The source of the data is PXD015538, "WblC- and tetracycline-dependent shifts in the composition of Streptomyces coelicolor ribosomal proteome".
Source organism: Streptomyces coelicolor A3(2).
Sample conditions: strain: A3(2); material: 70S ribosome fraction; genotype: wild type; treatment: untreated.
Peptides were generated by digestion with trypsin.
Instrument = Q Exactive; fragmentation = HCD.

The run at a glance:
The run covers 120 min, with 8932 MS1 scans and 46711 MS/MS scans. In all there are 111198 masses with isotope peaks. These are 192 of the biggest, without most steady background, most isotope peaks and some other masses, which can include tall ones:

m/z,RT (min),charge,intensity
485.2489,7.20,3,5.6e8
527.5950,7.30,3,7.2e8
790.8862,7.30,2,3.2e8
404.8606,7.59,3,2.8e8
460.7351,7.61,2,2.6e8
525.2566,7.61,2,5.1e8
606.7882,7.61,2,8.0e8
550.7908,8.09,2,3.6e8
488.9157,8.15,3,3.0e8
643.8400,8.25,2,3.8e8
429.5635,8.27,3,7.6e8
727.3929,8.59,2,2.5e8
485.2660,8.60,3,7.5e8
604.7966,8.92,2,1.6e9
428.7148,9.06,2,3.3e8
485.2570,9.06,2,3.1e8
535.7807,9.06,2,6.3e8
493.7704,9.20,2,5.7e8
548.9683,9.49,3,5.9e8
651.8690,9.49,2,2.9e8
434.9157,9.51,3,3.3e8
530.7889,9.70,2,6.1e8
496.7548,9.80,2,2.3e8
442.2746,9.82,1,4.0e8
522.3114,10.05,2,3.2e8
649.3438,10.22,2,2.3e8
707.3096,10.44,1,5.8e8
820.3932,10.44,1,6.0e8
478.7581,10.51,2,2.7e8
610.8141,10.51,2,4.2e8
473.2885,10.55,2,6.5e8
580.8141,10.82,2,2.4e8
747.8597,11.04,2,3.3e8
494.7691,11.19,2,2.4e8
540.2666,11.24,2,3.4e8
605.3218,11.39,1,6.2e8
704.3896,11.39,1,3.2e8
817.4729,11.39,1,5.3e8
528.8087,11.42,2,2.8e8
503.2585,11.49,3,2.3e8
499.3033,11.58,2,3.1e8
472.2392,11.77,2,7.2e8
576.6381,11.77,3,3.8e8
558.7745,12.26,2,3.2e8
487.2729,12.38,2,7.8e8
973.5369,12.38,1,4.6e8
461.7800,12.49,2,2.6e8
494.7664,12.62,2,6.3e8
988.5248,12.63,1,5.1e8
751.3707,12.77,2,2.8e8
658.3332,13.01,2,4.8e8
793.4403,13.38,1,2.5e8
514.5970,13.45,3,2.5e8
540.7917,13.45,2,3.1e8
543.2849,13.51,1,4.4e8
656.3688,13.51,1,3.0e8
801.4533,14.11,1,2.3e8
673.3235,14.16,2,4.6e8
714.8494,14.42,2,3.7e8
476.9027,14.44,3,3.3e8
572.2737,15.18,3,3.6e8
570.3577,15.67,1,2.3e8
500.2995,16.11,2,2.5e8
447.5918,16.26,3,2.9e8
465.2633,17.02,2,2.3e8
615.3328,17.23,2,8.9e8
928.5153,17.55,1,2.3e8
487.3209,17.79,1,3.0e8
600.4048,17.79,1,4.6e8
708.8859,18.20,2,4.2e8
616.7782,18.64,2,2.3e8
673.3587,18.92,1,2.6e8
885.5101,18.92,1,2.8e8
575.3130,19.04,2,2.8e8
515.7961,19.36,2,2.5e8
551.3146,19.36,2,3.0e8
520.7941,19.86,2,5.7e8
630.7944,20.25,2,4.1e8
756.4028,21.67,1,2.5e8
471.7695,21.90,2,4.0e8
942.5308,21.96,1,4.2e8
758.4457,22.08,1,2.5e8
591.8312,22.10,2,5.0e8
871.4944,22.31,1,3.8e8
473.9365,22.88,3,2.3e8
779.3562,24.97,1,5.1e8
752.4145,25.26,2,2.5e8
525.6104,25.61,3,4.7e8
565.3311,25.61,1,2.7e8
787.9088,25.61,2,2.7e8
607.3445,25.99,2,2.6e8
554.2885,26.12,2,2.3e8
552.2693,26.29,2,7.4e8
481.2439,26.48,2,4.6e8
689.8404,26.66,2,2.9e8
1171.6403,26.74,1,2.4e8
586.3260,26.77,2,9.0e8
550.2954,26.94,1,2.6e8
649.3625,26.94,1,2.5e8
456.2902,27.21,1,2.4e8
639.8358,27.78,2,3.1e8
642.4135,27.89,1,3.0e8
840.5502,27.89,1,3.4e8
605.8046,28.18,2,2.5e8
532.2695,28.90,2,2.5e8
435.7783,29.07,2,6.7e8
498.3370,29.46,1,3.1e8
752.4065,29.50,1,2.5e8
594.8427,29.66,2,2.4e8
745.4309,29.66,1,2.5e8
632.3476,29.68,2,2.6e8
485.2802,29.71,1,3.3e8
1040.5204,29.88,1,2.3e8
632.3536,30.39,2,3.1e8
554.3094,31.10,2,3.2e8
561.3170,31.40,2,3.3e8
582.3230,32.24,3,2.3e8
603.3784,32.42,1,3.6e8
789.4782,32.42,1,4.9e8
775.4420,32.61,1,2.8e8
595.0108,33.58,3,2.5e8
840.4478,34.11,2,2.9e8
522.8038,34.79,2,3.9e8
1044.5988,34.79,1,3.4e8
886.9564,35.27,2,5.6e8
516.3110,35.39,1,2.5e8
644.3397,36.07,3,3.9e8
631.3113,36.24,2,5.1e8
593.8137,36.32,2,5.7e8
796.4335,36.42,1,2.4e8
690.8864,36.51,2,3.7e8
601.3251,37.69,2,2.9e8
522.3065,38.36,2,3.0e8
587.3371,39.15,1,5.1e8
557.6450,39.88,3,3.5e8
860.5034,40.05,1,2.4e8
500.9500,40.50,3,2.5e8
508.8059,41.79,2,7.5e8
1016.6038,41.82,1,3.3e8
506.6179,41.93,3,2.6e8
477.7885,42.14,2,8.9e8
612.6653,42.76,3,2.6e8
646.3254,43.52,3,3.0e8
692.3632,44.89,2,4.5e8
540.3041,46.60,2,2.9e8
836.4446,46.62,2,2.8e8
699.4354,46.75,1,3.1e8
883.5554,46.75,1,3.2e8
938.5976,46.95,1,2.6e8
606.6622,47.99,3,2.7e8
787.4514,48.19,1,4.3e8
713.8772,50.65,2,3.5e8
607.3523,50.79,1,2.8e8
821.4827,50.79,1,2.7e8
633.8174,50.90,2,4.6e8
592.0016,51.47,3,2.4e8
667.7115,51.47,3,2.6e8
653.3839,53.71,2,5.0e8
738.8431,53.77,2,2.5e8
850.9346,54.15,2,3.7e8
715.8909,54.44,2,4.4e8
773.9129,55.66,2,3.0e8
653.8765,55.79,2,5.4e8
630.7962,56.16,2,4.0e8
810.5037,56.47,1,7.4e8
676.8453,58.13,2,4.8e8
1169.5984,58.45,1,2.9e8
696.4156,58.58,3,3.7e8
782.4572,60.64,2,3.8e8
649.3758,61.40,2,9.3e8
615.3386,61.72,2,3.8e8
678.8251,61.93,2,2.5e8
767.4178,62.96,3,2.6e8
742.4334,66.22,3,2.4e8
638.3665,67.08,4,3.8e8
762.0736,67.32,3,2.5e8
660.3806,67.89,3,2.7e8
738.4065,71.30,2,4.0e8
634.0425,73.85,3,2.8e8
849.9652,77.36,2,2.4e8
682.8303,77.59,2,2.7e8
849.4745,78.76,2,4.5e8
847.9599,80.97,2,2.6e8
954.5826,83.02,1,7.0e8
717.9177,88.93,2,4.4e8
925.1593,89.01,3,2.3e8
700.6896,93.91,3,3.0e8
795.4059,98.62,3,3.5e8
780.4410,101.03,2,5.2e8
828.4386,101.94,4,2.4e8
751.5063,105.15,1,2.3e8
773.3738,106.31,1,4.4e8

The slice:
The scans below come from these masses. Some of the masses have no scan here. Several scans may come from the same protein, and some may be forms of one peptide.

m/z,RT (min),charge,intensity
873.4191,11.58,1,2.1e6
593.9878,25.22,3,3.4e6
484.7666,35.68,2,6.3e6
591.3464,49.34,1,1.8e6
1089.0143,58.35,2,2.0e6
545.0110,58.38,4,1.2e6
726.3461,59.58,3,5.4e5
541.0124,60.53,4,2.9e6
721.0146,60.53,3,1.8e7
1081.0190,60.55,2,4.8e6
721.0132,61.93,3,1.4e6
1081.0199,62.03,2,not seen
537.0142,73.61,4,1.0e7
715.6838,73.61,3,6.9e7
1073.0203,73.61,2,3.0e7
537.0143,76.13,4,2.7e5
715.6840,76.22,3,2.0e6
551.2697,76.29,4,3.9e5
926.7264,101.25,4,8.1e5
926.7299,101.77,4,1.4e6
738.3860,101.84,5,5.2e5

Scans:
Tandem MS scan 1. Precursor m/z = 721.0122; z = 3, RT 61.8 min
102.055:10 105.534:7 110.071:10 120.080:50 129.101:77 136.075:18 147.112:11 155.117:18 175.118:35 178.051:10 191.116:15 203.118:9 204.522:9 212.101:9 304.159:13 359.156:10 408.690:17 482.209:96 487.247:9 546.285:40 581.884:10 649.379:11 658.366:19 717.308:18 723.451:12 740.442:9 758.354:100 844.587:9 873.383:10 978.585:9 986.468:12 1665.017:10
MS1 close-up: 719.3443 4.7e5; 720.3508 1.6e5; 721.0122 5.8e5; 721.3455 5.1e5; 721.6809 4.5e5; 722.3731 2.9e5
Best hit: MRHYEVM(+15.99)VILDPDLEER (0.99)
Protein: Small ribosomal subunit protein bS6 (rpsF, Q9X8U2)
Fragment annotation:
175.12	y1
304.16	y2
546.29	y4
758.35	y6
873.38	y7
986.47	y8
717.31	b5
359.16	b5++
408.69	b6++
482.21	b7++
102.06	imm E
110.07	imm H
136.08	imm Y

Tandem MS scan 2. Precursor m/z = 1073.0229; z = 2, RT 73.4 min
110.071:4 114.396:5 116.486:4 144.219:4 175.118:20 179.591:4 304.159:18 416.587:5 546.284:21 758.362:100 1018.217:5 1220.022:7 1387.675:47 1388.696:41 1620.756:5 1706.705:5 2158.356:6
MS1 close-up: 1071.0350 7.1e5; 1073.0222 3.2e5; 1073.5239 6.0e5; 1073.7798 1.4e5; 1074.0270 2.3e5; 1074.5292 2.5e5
Relative to scan 1, this peptide measures about 15.98 Da lighter. The peaks in common include that scan's y1, y2, y4 and y6.
Best hit: MRHYEVMVILDPDLEER (0.90)
Protein: Small ribosomal subunit protein bS6 (rpsF, Q9X8U2)
Fragment annotation:
175.12	y1
304.16	y2
546.28	y4
758.36	y6
1387.68	b11
110.07	imm H

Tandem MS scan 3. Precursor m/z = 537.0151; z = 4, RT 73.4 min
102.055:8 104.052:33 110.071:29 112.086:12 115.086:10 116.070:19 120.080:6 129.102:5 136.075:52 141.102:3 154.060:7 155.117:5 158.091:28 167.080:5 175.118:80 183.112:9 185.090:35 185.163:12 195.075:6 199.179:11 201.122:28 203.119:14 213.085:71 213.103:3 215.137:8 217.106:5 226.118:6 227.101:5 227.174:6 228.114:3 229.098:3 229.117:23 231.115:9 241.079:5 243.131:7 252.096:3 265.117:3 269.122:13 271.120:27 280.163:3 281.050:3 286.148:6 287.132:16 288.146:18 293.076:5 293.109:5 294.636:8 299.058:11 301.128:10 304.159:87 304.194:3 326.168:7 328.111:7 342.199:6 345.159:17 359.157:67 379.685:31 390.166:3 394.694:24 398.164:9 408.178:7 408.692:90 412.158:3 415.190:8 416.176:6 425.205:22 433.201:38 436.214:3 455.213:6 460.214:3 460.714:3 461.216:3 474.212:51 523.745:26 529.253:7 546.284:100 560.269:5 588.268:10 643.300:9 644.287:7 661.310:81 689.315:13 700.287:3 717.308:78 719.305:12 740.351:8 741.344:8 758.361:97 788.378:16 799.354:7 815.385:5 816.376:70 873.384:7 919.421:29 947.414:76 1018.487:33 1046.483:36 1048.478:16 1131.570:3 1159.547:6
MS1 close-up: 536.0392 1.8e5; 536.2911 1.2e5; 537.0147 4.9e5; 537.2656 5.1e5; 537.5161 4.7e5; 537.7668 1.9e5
Same neutral mass as scan 2, in a different charge state and at about the same time. Shared peaks include scan 2's y1, y2, y4 and y6.
Best hit: MRHYEVMVILDPDLEER (0.99)
Protein: Small ribosomal subunit protein bS6 (rpsF, Q9X8U2)
Fragment annotation:
175.12	y1
304.16	y2
433.20	y3
217.11	y3++
546.28	y4
661.31	y5
758.36	y6
379.69	y6++
873.38	y7
288.15	b2
425.21	b3
213.10	b3++
588.27	b4
294.64	b4++
717.31	b5
359.16	b5++
816.38	b6
408.69	b6++
947.41	b7
474.21	b7++
1046.48	b8
523.75	b8++
158.09	y1-NH3
286.15	y2-H2O
287.13	y2-NH3
415.19	y3-H2O
416.18	y3-NH3
529.25	y4-NH3
643.30	y5-H2O
644.29	y5-NH3
740.35	y6-H2O
271.12	b2-NH3
408.18	b3-NH3
700.29	b5-NH3
799.35	b6-NH3
560.27	a4
689.32	a5
788.38	a6
919.42	a7
1018.49	a8
185.09	internal DP-CO
199.18	internal IL-CO
201.12	internal EV-CO
203.12	internal VM-CO
213.09	internal DP
215.14	internal LE-CO
227.17	internal IL
229.12	internal EV
231.12	internal VM
243.13	internal LE
265.12	internal YE-CO
293.11	internal YE
301.13	internal HY
326.17	internal LDP
328.11	internal DPD
342.20	internal ILD
455.21	internal PDLE
102.06	imm E
104.05	imm M
110.07	imm H
112.09	imm R-NH3
136.08	imm Y

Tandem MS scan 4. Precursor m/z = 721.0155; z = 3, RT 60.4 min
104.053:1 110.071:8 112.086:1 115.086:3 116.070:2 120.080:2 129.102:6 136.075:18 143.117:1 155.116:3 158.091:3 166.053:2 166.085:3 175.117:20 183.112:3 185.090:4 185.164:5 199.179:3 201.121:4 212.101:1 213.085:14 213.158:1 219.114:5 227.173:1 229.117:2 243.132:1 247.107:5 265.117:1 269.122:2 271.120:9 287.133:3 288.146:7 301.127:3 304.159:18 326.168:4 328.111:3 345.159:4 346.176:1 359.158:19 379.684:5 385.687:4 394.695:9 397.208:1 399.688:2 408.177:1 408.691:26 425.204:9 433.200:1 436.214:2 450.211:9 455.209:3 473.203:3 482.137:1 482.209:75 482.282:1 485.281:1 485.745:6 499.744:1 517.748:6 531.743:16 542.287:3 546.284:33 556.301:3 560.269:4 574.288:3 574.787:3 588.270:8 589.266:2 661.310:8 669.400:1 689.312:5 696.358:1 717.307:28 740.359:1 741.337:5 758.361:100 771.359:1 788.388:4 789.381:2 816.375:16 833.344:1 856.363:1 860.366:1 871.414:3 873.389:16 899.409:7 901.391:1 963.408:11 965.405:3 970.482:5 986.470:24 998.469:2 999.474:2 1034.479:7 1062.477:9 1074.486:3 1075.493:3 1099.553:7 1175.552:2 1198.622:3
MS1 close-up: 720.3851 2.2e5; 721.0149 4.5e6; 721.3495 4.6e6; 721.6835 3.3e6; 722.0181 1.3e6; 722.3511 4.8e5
The same precursor as scan 1. Shared peaks include scan 1's b6++, b7++, y1, y2, y4, y6, y7 and y8.
Best hit: MRHYEVM(+15.99)VILDPDLEER (0.99)
Protein: Small ribosomal subunit protein bS6 (rpsF, Q9X8U2)
Fragment annotation:
175.12	y1
304.16	y2
433.20	y3
546.28	y4
661.31	y5
758.36	y6
379.68	y6++
873.39	y7
986.47	y8
1099.55	y9
1198.62	y10
288.15	b2
425.20	b3
588.27	b4
717.31	b5
359.16	b5++
816.38	b6
408.69	b6++
963.41	b7
482.21	b7++
1062.48	b8
531.74	b8++
1175.55	b9
158.09	y1-NH3
287.13	y2-NH3
741.34	y6-NH3
856.36	y7-NH3
271.12	b2-NH3
408.18	b3-NH3
399.69	b6-H2O++
899.41	b7-CH4SO
473.20	b7-H2O++
397.21	a3
560.27	a4
689.31	a5
1034.48	a8
185.09	internal DP-CO
185.16	internal VI-CO
199.18	internal IL-CO
201.12	internal EV-CO
213.09	internal DP
213.16	internal VI
219.11	internal VM(+15.99)-CO
227.17	internal IL
229.12	internal EV
243.13	internal LE
247.11	internal VM(+15.99)
301.13	internal HY
326.17	internal LDP
328.11	internal DPD
346.18	internal VM(+15.99)V
455.21	internal PDLE
104.05	imm M
110.07	imm H
112.09	imm R-NH3
136.08	imm Y

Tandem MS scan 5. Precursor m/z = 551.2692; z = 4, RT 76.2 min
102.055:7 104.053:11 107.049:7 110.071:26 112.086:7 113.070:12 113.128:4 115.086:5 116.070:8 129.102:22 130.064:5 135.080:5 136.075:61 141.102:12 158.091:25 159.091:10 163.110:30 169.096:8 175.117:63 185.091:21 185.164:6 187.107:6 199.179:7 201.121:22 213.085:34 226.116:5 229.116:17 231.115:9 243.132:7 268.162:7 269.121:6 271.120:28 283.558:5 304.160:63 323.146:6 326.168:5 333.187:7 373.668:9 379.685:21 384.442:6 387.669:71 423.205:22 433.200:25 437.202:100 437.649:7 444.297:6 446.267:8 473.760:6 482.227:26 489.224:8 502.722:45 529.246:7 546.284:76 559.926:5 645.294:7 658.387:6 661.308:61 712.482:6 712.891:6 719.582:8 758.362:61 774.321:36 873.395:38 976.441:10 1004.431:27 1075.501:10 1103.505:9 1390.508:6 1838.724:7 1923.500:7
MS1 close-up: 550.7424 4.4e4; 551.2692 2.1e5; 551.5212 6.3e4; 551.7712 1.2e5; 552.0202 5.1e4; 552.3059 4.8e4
Best hit: MRH(+57.02)YEVMVILDPDLEER (0.35); else (+57.02)-MRHYEVMVILDPDLEER (0.35)
The fragments leave the site open.
Protein: Small ribosomal subunit protein bS6 (rpsF, Q9X8U2), if the peptide is right
Fragment annotation for the first candidate:
175.12	y1
304.16	y2
433.20	y3
546.28	y4
661.31	y5
758.36	y6
379.69	y6++
482.23	b3
645.29	b4
323.15	b4++
774.32	b5
387.67	b5++
873.40	b6
437.20	b6++
1004.43	b7
502.72	b7++
1103.51	b8
158.09	y1-NH3
271.12	b2-NH3
976.44	a7
185.09	internal DP-CO
201.12	internal EV-CO
213.09	internal DP
229.12	internal EV
231.12	internal VM
243.13	internal LE
326.17	internal LDP
102.06	imm E
104.05	imm M
110.07	imm H
112.09	imm R-NH3
136.08	imm Y

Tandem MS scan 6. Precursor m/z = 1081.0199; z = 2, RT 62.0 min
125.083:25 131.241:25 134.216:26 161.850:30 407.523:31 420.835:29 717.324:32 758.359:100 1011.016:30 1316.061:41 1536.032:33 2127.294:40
Best hit: MRHYEVM(+15.99)VILDPDLEER (0.40); else M(+15.99)RHYEVMVILDPDLEER (0.20)
The fragments leave the site open.
Protein: Small ribosomal subunit protein bS6 (rpsF, Q9X8U2), if the peptide is right
Fragment annotation for the first candidate:
758.36	y6
717.32	b5

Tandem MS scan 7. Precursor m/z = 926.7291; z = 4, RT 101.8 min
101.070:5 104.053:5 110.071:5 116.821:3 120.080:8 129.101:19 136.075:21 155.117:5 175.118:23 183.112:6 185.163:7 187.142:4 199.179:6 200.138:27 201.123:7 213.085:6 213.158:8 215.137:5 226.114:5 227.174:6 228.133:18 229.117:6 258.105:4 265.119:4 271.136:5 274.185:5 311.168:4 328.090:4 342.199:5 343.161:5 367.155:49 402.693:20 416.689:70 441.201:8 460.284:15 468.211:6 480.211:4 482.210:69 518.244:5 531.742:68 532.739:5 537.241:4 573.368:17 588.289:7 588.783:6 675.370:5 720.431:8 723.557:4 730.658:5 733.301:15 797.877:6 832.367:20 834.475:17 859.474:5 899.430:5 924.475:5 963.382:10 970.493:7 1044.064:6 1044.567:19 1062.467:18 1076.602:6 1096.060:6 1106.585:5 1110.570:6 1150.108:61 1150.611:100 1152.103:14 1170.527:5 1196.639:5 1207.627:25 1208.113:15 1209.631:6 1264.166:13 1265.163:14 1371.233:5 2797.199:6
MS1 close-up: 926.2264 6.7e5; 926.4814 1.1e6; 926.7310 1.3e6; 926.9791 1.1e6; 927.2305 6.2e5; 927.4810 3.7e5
Best hit: M(+15.99)RHYEVMVILDPDLEERSVSPLIENFLSVVR via the M+2 peak (0.99)
Protein: Small ribosomal subunit protein bS6 (rpsF, Q9X8U2)
Fragment annotation:
175.12	y1
274.19	y2
460.28	y4
573.37	y5
720.43	y6
834.48	y7
1076.60	y9
1044.06	y18++
1150.11	y20++
1207.63	y21++
1264.17	y22++
441.20	b3
733.30	b5
367.16	b5++
832.37	b6
416.69	b6++
482.21	b7++
1062.47	b8
531.74	b8++
588.29	b9++
183.11	internal LS-H2O
185.16	internal VI-CO
199.18	internal IL-CO
201.12	internal LS
213.09	internal DP
213.16	internal VI
227.17	internal IL
229.12	internal EV
342.20	internal ILD
104.05	imm M
110.07	imm H
120.08	imm F
136.08	imm Y
1044.57	y18++ M+1
1150.61	y20++ M+1

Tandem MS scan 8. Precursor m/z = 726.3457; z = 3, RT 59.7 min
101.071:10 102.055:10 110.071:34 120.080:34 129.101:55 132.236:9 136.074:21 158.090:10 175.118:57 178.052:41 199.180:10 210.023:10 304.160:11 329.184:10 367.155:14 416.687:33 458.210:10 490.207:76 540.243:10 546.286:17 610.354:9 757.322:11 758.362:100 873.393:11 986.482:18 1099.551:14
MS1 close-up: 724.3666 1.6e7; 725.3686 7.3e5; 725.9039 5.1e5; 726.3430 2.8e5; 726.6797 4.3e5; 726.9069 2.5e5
Relative to scan 4, the neutral mass is about 15.99 Da heavier. Recurring here: scan 4's y1, y2, y4, y6, y7, y8 and y9. Shifted by that mass, divided by the ion's charge: that scan's b5++ to 367.16, b6++ to 416.69, b7++ to 490.21.
Best hit: M(+15.99)RHYEVM(+15.99)VILDPDLEER (0.99)
Protein: Small ribosomal subunit protein bS6 (rpsF, Q9X8U2)
Fragment annotation:
175.12	y1
304.16	y2
546.29	y4
758.36	y6
873.39	y7
986.48	y8
1099.55	y9
367.16	b5++
416.69	b6++
490.21	b7++
158.09	y1-NH3
102.06	imm E
110.07	imm H
136.07	imm Y

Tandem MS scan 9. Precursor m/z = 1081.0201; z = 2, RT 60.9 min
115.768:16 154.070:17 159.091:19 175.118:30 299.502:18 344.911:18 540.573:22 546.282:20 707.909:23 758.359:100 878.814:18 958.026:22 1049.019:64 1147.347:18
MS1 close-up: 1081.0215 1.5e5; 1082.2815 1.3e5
Best hit: M(+15.99)RHYEVMVILDPDLEER (0.30); else MRHYEVM(+15.99)VILDPDLEER (0.30)
The fragments leave the site open.
Protein: Small ribosomal subunit protein bS6 (rpsF, Q9X8U2), if the peptide is right
Fragment annotation for the first candidate:
175.12	y1
546.28	y4
758.36	y6
1049.02	p-CH4SO++

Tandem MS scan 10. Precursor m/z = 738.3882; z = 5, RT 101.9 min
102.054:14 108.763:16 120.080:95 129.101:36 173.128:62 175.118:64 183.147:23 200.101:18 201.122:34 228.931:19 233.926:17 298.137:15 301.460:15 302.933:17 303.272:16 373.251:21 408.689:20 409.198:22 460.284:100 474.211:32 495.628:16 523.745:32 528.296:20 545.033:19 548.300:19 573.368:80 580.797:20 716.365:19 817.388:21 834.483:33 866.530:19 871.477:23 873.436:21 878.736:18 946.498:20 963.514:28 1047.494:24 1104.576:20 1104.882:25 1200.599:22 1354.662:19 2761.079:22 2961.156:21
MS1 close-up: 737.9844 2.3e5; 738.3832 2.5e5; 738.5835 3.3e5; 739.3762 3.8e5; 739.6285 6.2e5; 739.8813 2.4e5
Best hit: MRHYEVMVILDPDLEERSVSPLIENFLSVVR via the M+2 peak (0.90)
Protein: Small ribosomal subunit protein bS6 (rpsF, Q9X8U2)
Fragment annotation:
175.12	y1
373.25	y3
460.28	y4
573.37	y5
834.48	y7
963.51	y8
408.69	b6++
474.21	b7++
523.75	b8++
946.50	y8-NH3
173.13	internal LS-CO
201.12	internal LS
102.05	imm E
120.08	imm F

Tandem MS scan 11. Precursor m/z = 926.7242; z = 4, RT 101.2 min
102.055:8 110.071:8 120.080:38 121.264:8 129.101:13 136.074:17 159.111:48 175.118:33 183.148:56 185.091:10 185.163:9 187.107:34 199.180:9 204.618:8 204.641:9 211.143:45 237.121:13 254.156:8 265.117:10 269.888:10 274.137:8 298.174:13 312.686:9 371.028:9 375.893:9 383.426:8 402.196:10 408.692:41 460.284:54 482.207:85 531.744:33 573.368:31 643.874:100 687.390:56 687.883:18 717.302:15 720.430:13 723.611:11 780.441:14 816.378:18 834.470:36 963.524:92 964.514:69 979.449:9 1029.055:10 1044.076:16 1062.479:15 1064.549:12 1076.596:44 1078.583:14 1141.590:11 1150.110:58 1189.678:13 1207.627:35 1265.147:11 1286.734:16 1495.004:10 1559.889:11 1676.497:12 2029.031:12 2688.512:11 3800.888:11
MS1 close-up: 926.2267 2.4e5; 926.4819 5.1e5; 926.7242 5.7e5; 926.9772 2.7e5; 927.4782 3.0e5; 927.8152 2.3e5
Best hit: MRHYEVM(+15.99)VILDPDLEERSVSPLIENFLSVVR via the M+2 peak (0.99)
Protein: Small ribosomal subunit protein bS6 (rpsF, Q9X8U2)
Fragment annotation:
175.12	y1
460.28	y4
573.37	y5
720.43	y6
834.47	y7
963.52	y8
1076.60	y9
1189.68	y10
1286.73	y11
643.87	y11++
687.39	y12++
1559.89	y14
780.44	y14++
1044.08	y18++
1150.11	y20++
1207.63	y21++
717.30	b5
816.38	b6
408.69	b6++
482.21	b7++
1062.48	b8
531.74	b8++
1141.59	y20-NH3++
159.11	internal SV-CO
183.15	internal PL-CO
185.09	internal SP
187.11	internal SV
211.14	internal PL
274.14	internal SVS
298.17	internal SPL
102.06	imm E
110.07	imm H
120.08	imm F
136.07	imm Y

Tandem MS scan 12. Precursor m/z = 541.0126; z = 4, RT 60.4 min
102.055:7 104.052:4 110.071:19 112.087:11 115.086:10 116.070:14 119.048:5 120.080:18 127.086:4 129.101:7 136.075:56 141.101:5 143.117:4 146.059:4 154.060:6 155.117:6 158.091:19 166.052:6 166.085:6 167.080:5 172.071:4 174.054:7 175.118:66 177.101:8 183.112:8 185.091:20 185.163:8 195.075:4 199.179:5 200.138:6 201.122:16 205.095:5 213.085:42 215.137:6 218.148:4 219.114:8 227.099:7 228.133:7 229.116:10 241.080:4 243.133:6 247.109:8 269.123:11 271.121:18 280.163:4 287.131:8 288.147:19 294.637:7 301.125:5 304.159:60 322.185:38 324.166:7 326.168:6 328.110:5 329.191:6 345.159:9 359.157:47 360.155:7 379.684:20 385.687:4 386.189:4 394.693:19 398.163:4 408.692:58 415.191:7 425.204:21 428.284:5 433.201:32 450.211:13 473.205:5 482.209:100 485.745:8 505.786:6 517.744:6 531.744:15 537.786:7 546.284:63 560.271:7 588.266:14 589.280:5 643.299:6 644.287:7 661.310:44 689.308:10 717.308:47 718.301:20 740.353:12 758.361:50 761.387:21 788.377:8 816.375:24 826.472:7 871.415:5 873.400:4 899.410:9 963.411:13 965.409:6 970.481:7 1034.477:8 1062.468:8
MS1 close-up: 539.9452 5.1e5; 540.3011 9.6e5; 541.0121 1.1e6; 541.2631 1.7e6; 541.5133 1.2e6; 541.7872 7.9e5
The same neutral mass as scan 4, in a different charge state and at about the same time. Shared peaks include scan 4's b8++, y1, y2, y3, y4, y5, y6 and y6++.
Best hit: MRHYEVM(+15.99)VILDPDLEER (0.99)
Protein: Small ribosomal subunit protein bS6 (rpsF, Q9X8U2)
Fragment annotation:
175.12	y1
304.16	y2
433.20	y3
546.28	y4
661.31	y5
758.36	y6
379.68	y6++
288.15	b2
425.20	b3
588.27	b4
294.64	b4++
717.31	b5
359.16	b5++
816.38	b6
408.69	b6++
963.41	b7
482.21	b7++
1062.47	b8
531.74	b8++
158.09	y1-NH3
287.13	y2-NH3
415.19	y3-H2O
643.30	y5-H2O
644.29	y5-NH3
740.35	y6-H2O
271.12	b2-NH3
899.41	b7-CH4SO
473.21	b7-H2O++
560.27	a4
689.31	a5
788.38	a6
1034.48	a8
185.09	internal DP-CO
201.12	internal EV-CO
213.09	internal DP
215.14	internal LE-CO
219.11	internal VM(+15.99)-CO
229.12	internal EV
243.13	internal LE
247.11	internal VM(+15.99)
301.13	internal HY
326.17	internal LDP
328.11	internal DPD
102.06	imm E
104.05	imm M
110.07	imm H
112.09	imm R-NH3
136.08	imm Y

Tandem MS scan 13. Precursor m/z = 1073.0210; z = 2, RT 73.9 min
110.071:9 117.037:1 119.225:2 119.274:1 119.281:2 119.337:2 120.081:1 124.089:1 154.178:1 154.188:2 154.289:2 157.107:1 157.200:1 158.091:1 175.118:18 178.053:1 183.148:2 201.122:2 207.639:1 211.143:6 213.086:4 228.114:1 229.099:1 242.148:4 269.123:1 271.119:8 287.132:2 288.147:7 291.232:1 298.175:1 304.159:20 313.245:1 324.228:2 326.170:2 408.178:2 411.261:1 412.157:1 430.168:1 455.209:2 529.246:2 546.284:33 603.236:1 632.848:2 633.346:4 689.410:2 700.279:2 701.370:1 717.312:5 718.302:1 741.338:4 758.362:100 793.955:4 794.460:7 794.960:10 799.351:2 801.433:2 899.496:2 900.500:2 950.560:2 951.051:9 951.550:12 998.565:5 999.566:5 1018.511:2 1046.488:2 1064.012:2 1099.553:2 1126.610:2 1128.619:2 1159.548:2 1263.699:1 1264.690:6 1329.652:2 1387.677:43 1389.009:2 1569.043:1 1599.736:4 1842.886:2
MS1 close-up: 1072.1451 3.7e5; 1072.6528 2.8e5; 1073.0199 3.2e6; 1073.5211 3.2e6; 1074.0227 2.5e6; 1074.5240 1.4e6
The same precursor as scan 2. Recurring here: scan 2's b11, y1, y2, y4 and y6.
Best hit: MRHYEVMVILDPDLEER (0.99)
Protein: Small ribosomal subunit protein bS6 (rpsF, Q9X8U2)
Fragment annotation:
175.12	y1
304.16	y2
546.28	y4
758.36	y6
1099.55	y9
1329.65	y11
288.15	b2
717.31	b5
1046.49	b8
1387.68	b11
1599.74	b13
157.11	y1-H2O
158.09	y1-NH3
287.13	y2-NH3
741.34	y6-NH3
271.12	b2-NH3
408.18	b3-NH3
700.28	b5-NH3
799.35	b6-NH3
1064.01	p-H2O++
213.09	internal DP
326.17	internal LDP
412.16	internal HYE-H2O
430.17	internal HYE
455.21	internal PDLE
110.07	imm H

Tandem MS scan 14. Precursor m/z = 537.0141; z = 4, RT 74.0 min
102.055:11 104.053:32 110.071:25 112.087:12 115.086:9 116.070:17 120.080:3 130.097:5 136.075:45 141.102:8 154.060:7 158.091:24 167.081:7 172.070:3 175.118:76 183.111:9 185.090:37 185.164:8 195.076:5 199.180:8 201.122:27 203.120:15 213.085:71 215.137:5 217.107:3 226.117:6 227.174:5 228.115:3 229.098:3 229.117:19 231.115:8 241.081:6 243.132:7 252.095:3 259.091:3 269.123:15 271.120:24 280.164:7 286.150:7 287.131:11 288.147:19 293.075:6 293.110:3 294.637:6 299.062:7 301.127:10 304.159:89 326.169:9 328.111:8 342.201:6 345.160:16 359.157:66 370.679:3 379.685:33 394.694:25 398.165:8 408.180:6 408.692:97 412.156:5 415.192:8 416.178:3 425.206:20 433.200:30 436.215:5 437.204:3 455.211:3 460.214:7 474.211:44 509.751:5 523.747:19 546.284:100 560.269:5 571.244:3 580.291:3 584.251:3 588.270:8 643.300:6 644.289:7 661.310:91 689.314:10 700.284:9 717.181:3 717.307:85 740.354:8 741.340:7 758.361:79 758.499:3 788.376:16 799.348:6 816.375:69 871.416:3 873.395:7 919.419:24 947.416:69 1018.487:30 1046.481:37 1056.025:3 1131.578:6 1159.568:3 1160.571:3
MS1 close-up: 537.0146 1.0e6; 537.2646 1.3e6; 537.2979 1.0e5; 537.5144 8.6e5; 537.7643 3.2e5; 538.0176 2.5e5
Same neutral mass as scan 13, at another charge and at about the same time. Shared peaks include scan 13's b2, b5, b8, y1, y2, y4 and y6.
Best hit: MRHYEVMVILDPDLEER (0.99)
Protein: Small ribosomal subunit protein bS6 (rpsF, Q9X8U2)
Fragment annotation:
175.12	y1
304.16	y2
433.20	y3
217.11	y3++
546.28	y4
661.31	y5
758.36	y6
379.69	y6++
873.40	y7
288.15	b2
425.21	b3
588.27	b4
294.64	b4++
717.31	b5
359.16	b5++
816.38	b6
408.69	b6++
947.42	b7
474.21	b7++
1046.48	b8
523.75	b8++
1159.57	b9
580.29	b9++
158.09	y1-NH3
286.15	y2-H2O
287.13	y2-NH3
415.19	y3-H2O
416.18	y3-NH3
643.30	y5-H2O
644.29	y5-NH3
740.35	y6-H2O
741.34	y6-NH3
370.68	y6-H2O++
271.12	b2-NH3
408.18	b3-NH3
571.24	b4-NH3
700.28	b5-NH3
799.35	b6-NH3
560.27	a4
689.31	a5
788.38	a6
919.42	a7
1018.49	a8
1131.58	a9
185.09	internal DP-CO
199.18	internal IL-CO
201.12	internal EV-CO
203.12	internal VM-CO
213.09	internal DP
215.14	internal LE-CO
227.17	internal IL
229.12	internal EV
231.12	internal VM
241.08	internal EE-H2O
243.13	internal LE
259.09	internal EE
293.11	internal YE
301.13	internal HY
326.17	internal LDP
328.11	internal DPD
342.20	internal ILD
455.21	internal PDLE
584.25	internal PDLEE
102.06	imm E
104.05	imm M
110.07	imm H
112.09	imm R-NH3
136.08	imm Y
1160.57	b9 M+1

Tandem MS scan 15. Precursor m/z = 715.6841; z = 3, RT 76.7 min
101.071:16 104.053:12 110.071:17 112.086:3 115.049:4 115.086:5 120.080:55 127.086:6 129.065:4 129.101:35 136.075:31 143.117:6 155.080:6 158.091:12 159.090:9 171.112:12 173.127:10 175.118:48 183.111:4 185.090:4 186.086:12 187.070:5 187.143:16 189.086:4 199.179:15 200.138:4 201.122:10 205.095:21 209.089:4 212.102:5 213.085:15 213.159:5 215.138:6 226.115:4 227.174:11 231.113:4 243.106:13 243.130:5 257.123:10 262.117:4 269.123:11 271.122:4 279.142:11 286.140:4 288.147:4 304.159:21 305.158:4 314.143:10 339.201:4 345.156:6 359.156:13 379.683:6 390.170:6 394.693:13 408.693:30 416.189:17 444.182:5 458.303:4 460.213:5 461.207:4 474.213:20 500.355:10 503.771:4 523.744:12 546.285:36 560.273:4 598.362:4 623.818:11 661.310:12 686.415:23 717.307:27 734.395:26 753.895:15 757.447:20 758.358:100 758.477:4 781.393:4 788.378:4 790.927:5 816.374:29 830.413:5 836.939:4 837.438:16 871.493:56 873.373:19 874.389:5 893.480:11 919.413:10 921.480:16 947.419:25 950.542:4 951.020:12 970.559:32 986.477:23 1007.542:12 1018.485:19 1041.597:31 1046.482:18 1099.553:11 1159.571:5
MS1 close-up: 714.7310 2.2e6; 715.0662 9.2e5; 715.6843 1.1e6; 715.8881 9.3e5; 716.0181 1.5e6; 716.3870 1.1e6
The same neutral mass as scan 2, in a different charge state, but 3 min later. Shared peaks include that scan's y1, y2, y4 and y6.
Best hit: MRHYEVMVILDPDLEER (0.99)
Protein: Small ribosomal subunit protein bS6 (rpsF, Q9X8U2)
Fragment annotation:
175.12	y1
304.16	y2
546.29	y4
661.31	y5
758.36	y6
379.68	y6++
986.48	y8
1099.55	y9
288.15	b2
717.31	b5
359.16	b5++
816.37	b6
408.69	b6++
947.42	b7
474.21	b7++
1046.48	b8
523.74	b8++
1159.57	b9
158.09	y1-NH3
271.12	b2-NH3
788.38	a6
1018.49	a8
104.05	imm M
110.07	imm H
112.09	imm R-NH3
136.08	imm Y

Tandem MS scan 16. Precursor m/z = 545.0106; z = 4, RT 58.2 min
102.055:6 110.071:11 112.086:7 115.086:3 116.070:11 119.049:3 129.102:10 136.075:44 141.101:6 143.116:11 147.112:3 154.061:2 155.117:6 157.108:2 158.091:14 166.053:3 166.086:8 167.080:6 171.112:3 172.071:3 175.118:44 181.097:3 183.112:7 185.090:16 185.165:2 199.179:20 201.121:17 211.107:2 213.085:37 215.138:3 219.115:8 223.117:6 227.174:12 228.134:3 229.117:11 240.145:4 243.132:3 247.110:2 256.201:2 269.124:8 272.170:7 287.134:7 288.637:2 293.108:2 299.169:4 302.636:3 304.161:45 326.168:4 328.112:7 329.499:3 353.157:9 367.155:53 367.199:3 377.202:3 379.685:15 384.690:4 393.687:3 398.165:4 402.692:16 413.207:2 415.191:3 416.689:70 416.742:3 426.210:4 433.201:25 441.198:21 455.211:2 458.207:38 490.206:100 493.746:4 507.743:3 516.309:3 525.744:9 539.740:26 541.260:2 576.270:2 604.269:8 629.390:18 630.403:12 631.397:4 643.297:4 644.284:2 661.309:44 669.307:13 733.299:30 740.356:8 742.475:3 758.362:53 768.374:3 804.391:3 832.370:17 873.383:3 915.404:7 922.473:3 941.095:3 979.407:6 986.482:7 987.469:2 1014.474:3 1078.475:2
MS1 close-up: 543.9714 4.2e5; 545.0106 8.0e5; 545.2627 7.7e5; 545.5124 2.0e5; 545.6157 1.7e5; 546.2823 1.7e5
The same neutral mass as scan 8, at another charge. Recurring here: that scan's b5++, b6++, b7++, y1, y2, y6, y7 and y8.
Best hit: M(+15.99)RHYEVM(+15.99)VILDPDLEER (0.98)
Protein: Small ribosomal subunit protein bS6 (rpsF, Q9X8U2)
Fragment annotation:
175.12	y1
304.16	y2
433.20	y3
661.31	y5
758.36	y6
379.69	y6++
873.38	y7
986.48	y8
493.75	y8++
441.20	b3
604.27	b4
302.64	b4++
733.30	b5
367.16	b5++
832.37	b6
416.69	b6++
979.41	b7
490.21	b7++
1078.48	b8
539.74	b8++
157.11	y1-H2O
158.09	y1-NH3
287.13	y2-NH3
415.19	y3-H2O
643.30	y5-H2O
644.28	y5-NH3
740.36	y6-H2O
240.15	b2-CH4SO
377.20	b3-CH4SO
669.31	b5-CH4SO
768.37	b6-CH4SO
915.40	b7-CH4SO
1014.47	b8-CH4SO
413.21	a3
576.27	a4
185.09	internal DP-CO
199.18	internal IL-CO
201.12	internal EV-CO
211.11	internal EV-H2O
213.09	internal DP
215.14	internal LE-CO
219.12	internal VM(+15.99)-CO
227.17	internal IL
229.12	internal EV
243.13	internal LE
247.11	internal VM(+15.99)
293.11	internal YE
326.17	internal LDP
328.11	internal DPD
455.21	internal PDLE
102.06	imm E
110.07	imm H
112.09	imm R-NH3
136.08	imm Y

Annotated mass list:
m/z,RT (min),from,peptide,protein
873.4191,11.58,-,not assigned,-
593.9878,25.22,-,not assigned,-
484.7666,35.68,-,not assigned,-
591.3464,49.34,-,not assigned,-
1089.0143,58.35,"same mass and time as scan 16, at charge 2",M(+15.99)RHYEVM(+15.99)VILDPDLEER,rpsF
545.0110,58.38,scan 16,M(+15.99)RHYEVM(+15.99)VILDPDLEER,rpsF
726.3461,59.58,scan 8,M(+15.99)RHYEVM(+15.99)VILDPDLEER,rpsF
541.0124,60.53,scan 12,MRHYEVM(+15.99)VILDPDLEER,rpsF
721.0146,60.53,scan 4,MRHYEVM(+15.99)VILDPDLEER,rpsF
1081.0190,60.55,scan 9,M(+15.99)RHYEVMVILDPDLEER (only a guess),"rpsF, if the peptide is right"
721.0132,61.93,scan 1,MRHYEVM(+15.99)VILDPDLEER,rpsF
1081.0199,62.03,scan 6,MRHYEVM(+15.99)VILDPDLEER (only a guess),"rpsF, if the peptide is right"
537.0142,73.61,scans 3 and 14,MRHYEVMVILDPDLEER,rpsF
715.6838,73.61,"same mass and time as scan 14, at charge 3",MRHYEVMVILDPDLEER,rpsF
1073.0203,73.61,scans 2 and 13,MRHYEVMVILDPDLEER,rpsF
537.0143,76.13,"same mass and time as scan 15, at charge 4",MRHYEVMVILDPDLEER,rpsF
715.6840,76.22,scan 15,MRHYEVMVILDPDLEER,rpsF
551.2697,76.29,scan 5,MRH(+57.02)YEVMVILDPDLEER (only a guess),"rpsF, if the peptide is right"
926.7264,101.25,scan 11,MRHYEVM(+15.99)VILDPDLEERSVSPLIENFLSVVR via the M+2 peak,rpsF
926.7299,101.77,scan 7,M(+15.99)RHYEVMVILDPDLEERSVSPLIENFLSVVR via the M+2 peak,rpsF
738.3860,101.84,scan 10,MRHYEVMVILDPDLEERSVSPLIENFLSVVR via the M+2 peak,rpsF

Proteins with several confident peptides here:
- Scans 1, 2, 3, 4, 7, 8, 10, 11, 12, 13, 14, 15 and 16: 2 peptides of Small ribosomal subunit protein bS6 (rpsF, Q9X8U2). These scans cover residues 1-31 of its 96 residues. Scans 5, 6 and 9 may belong here too.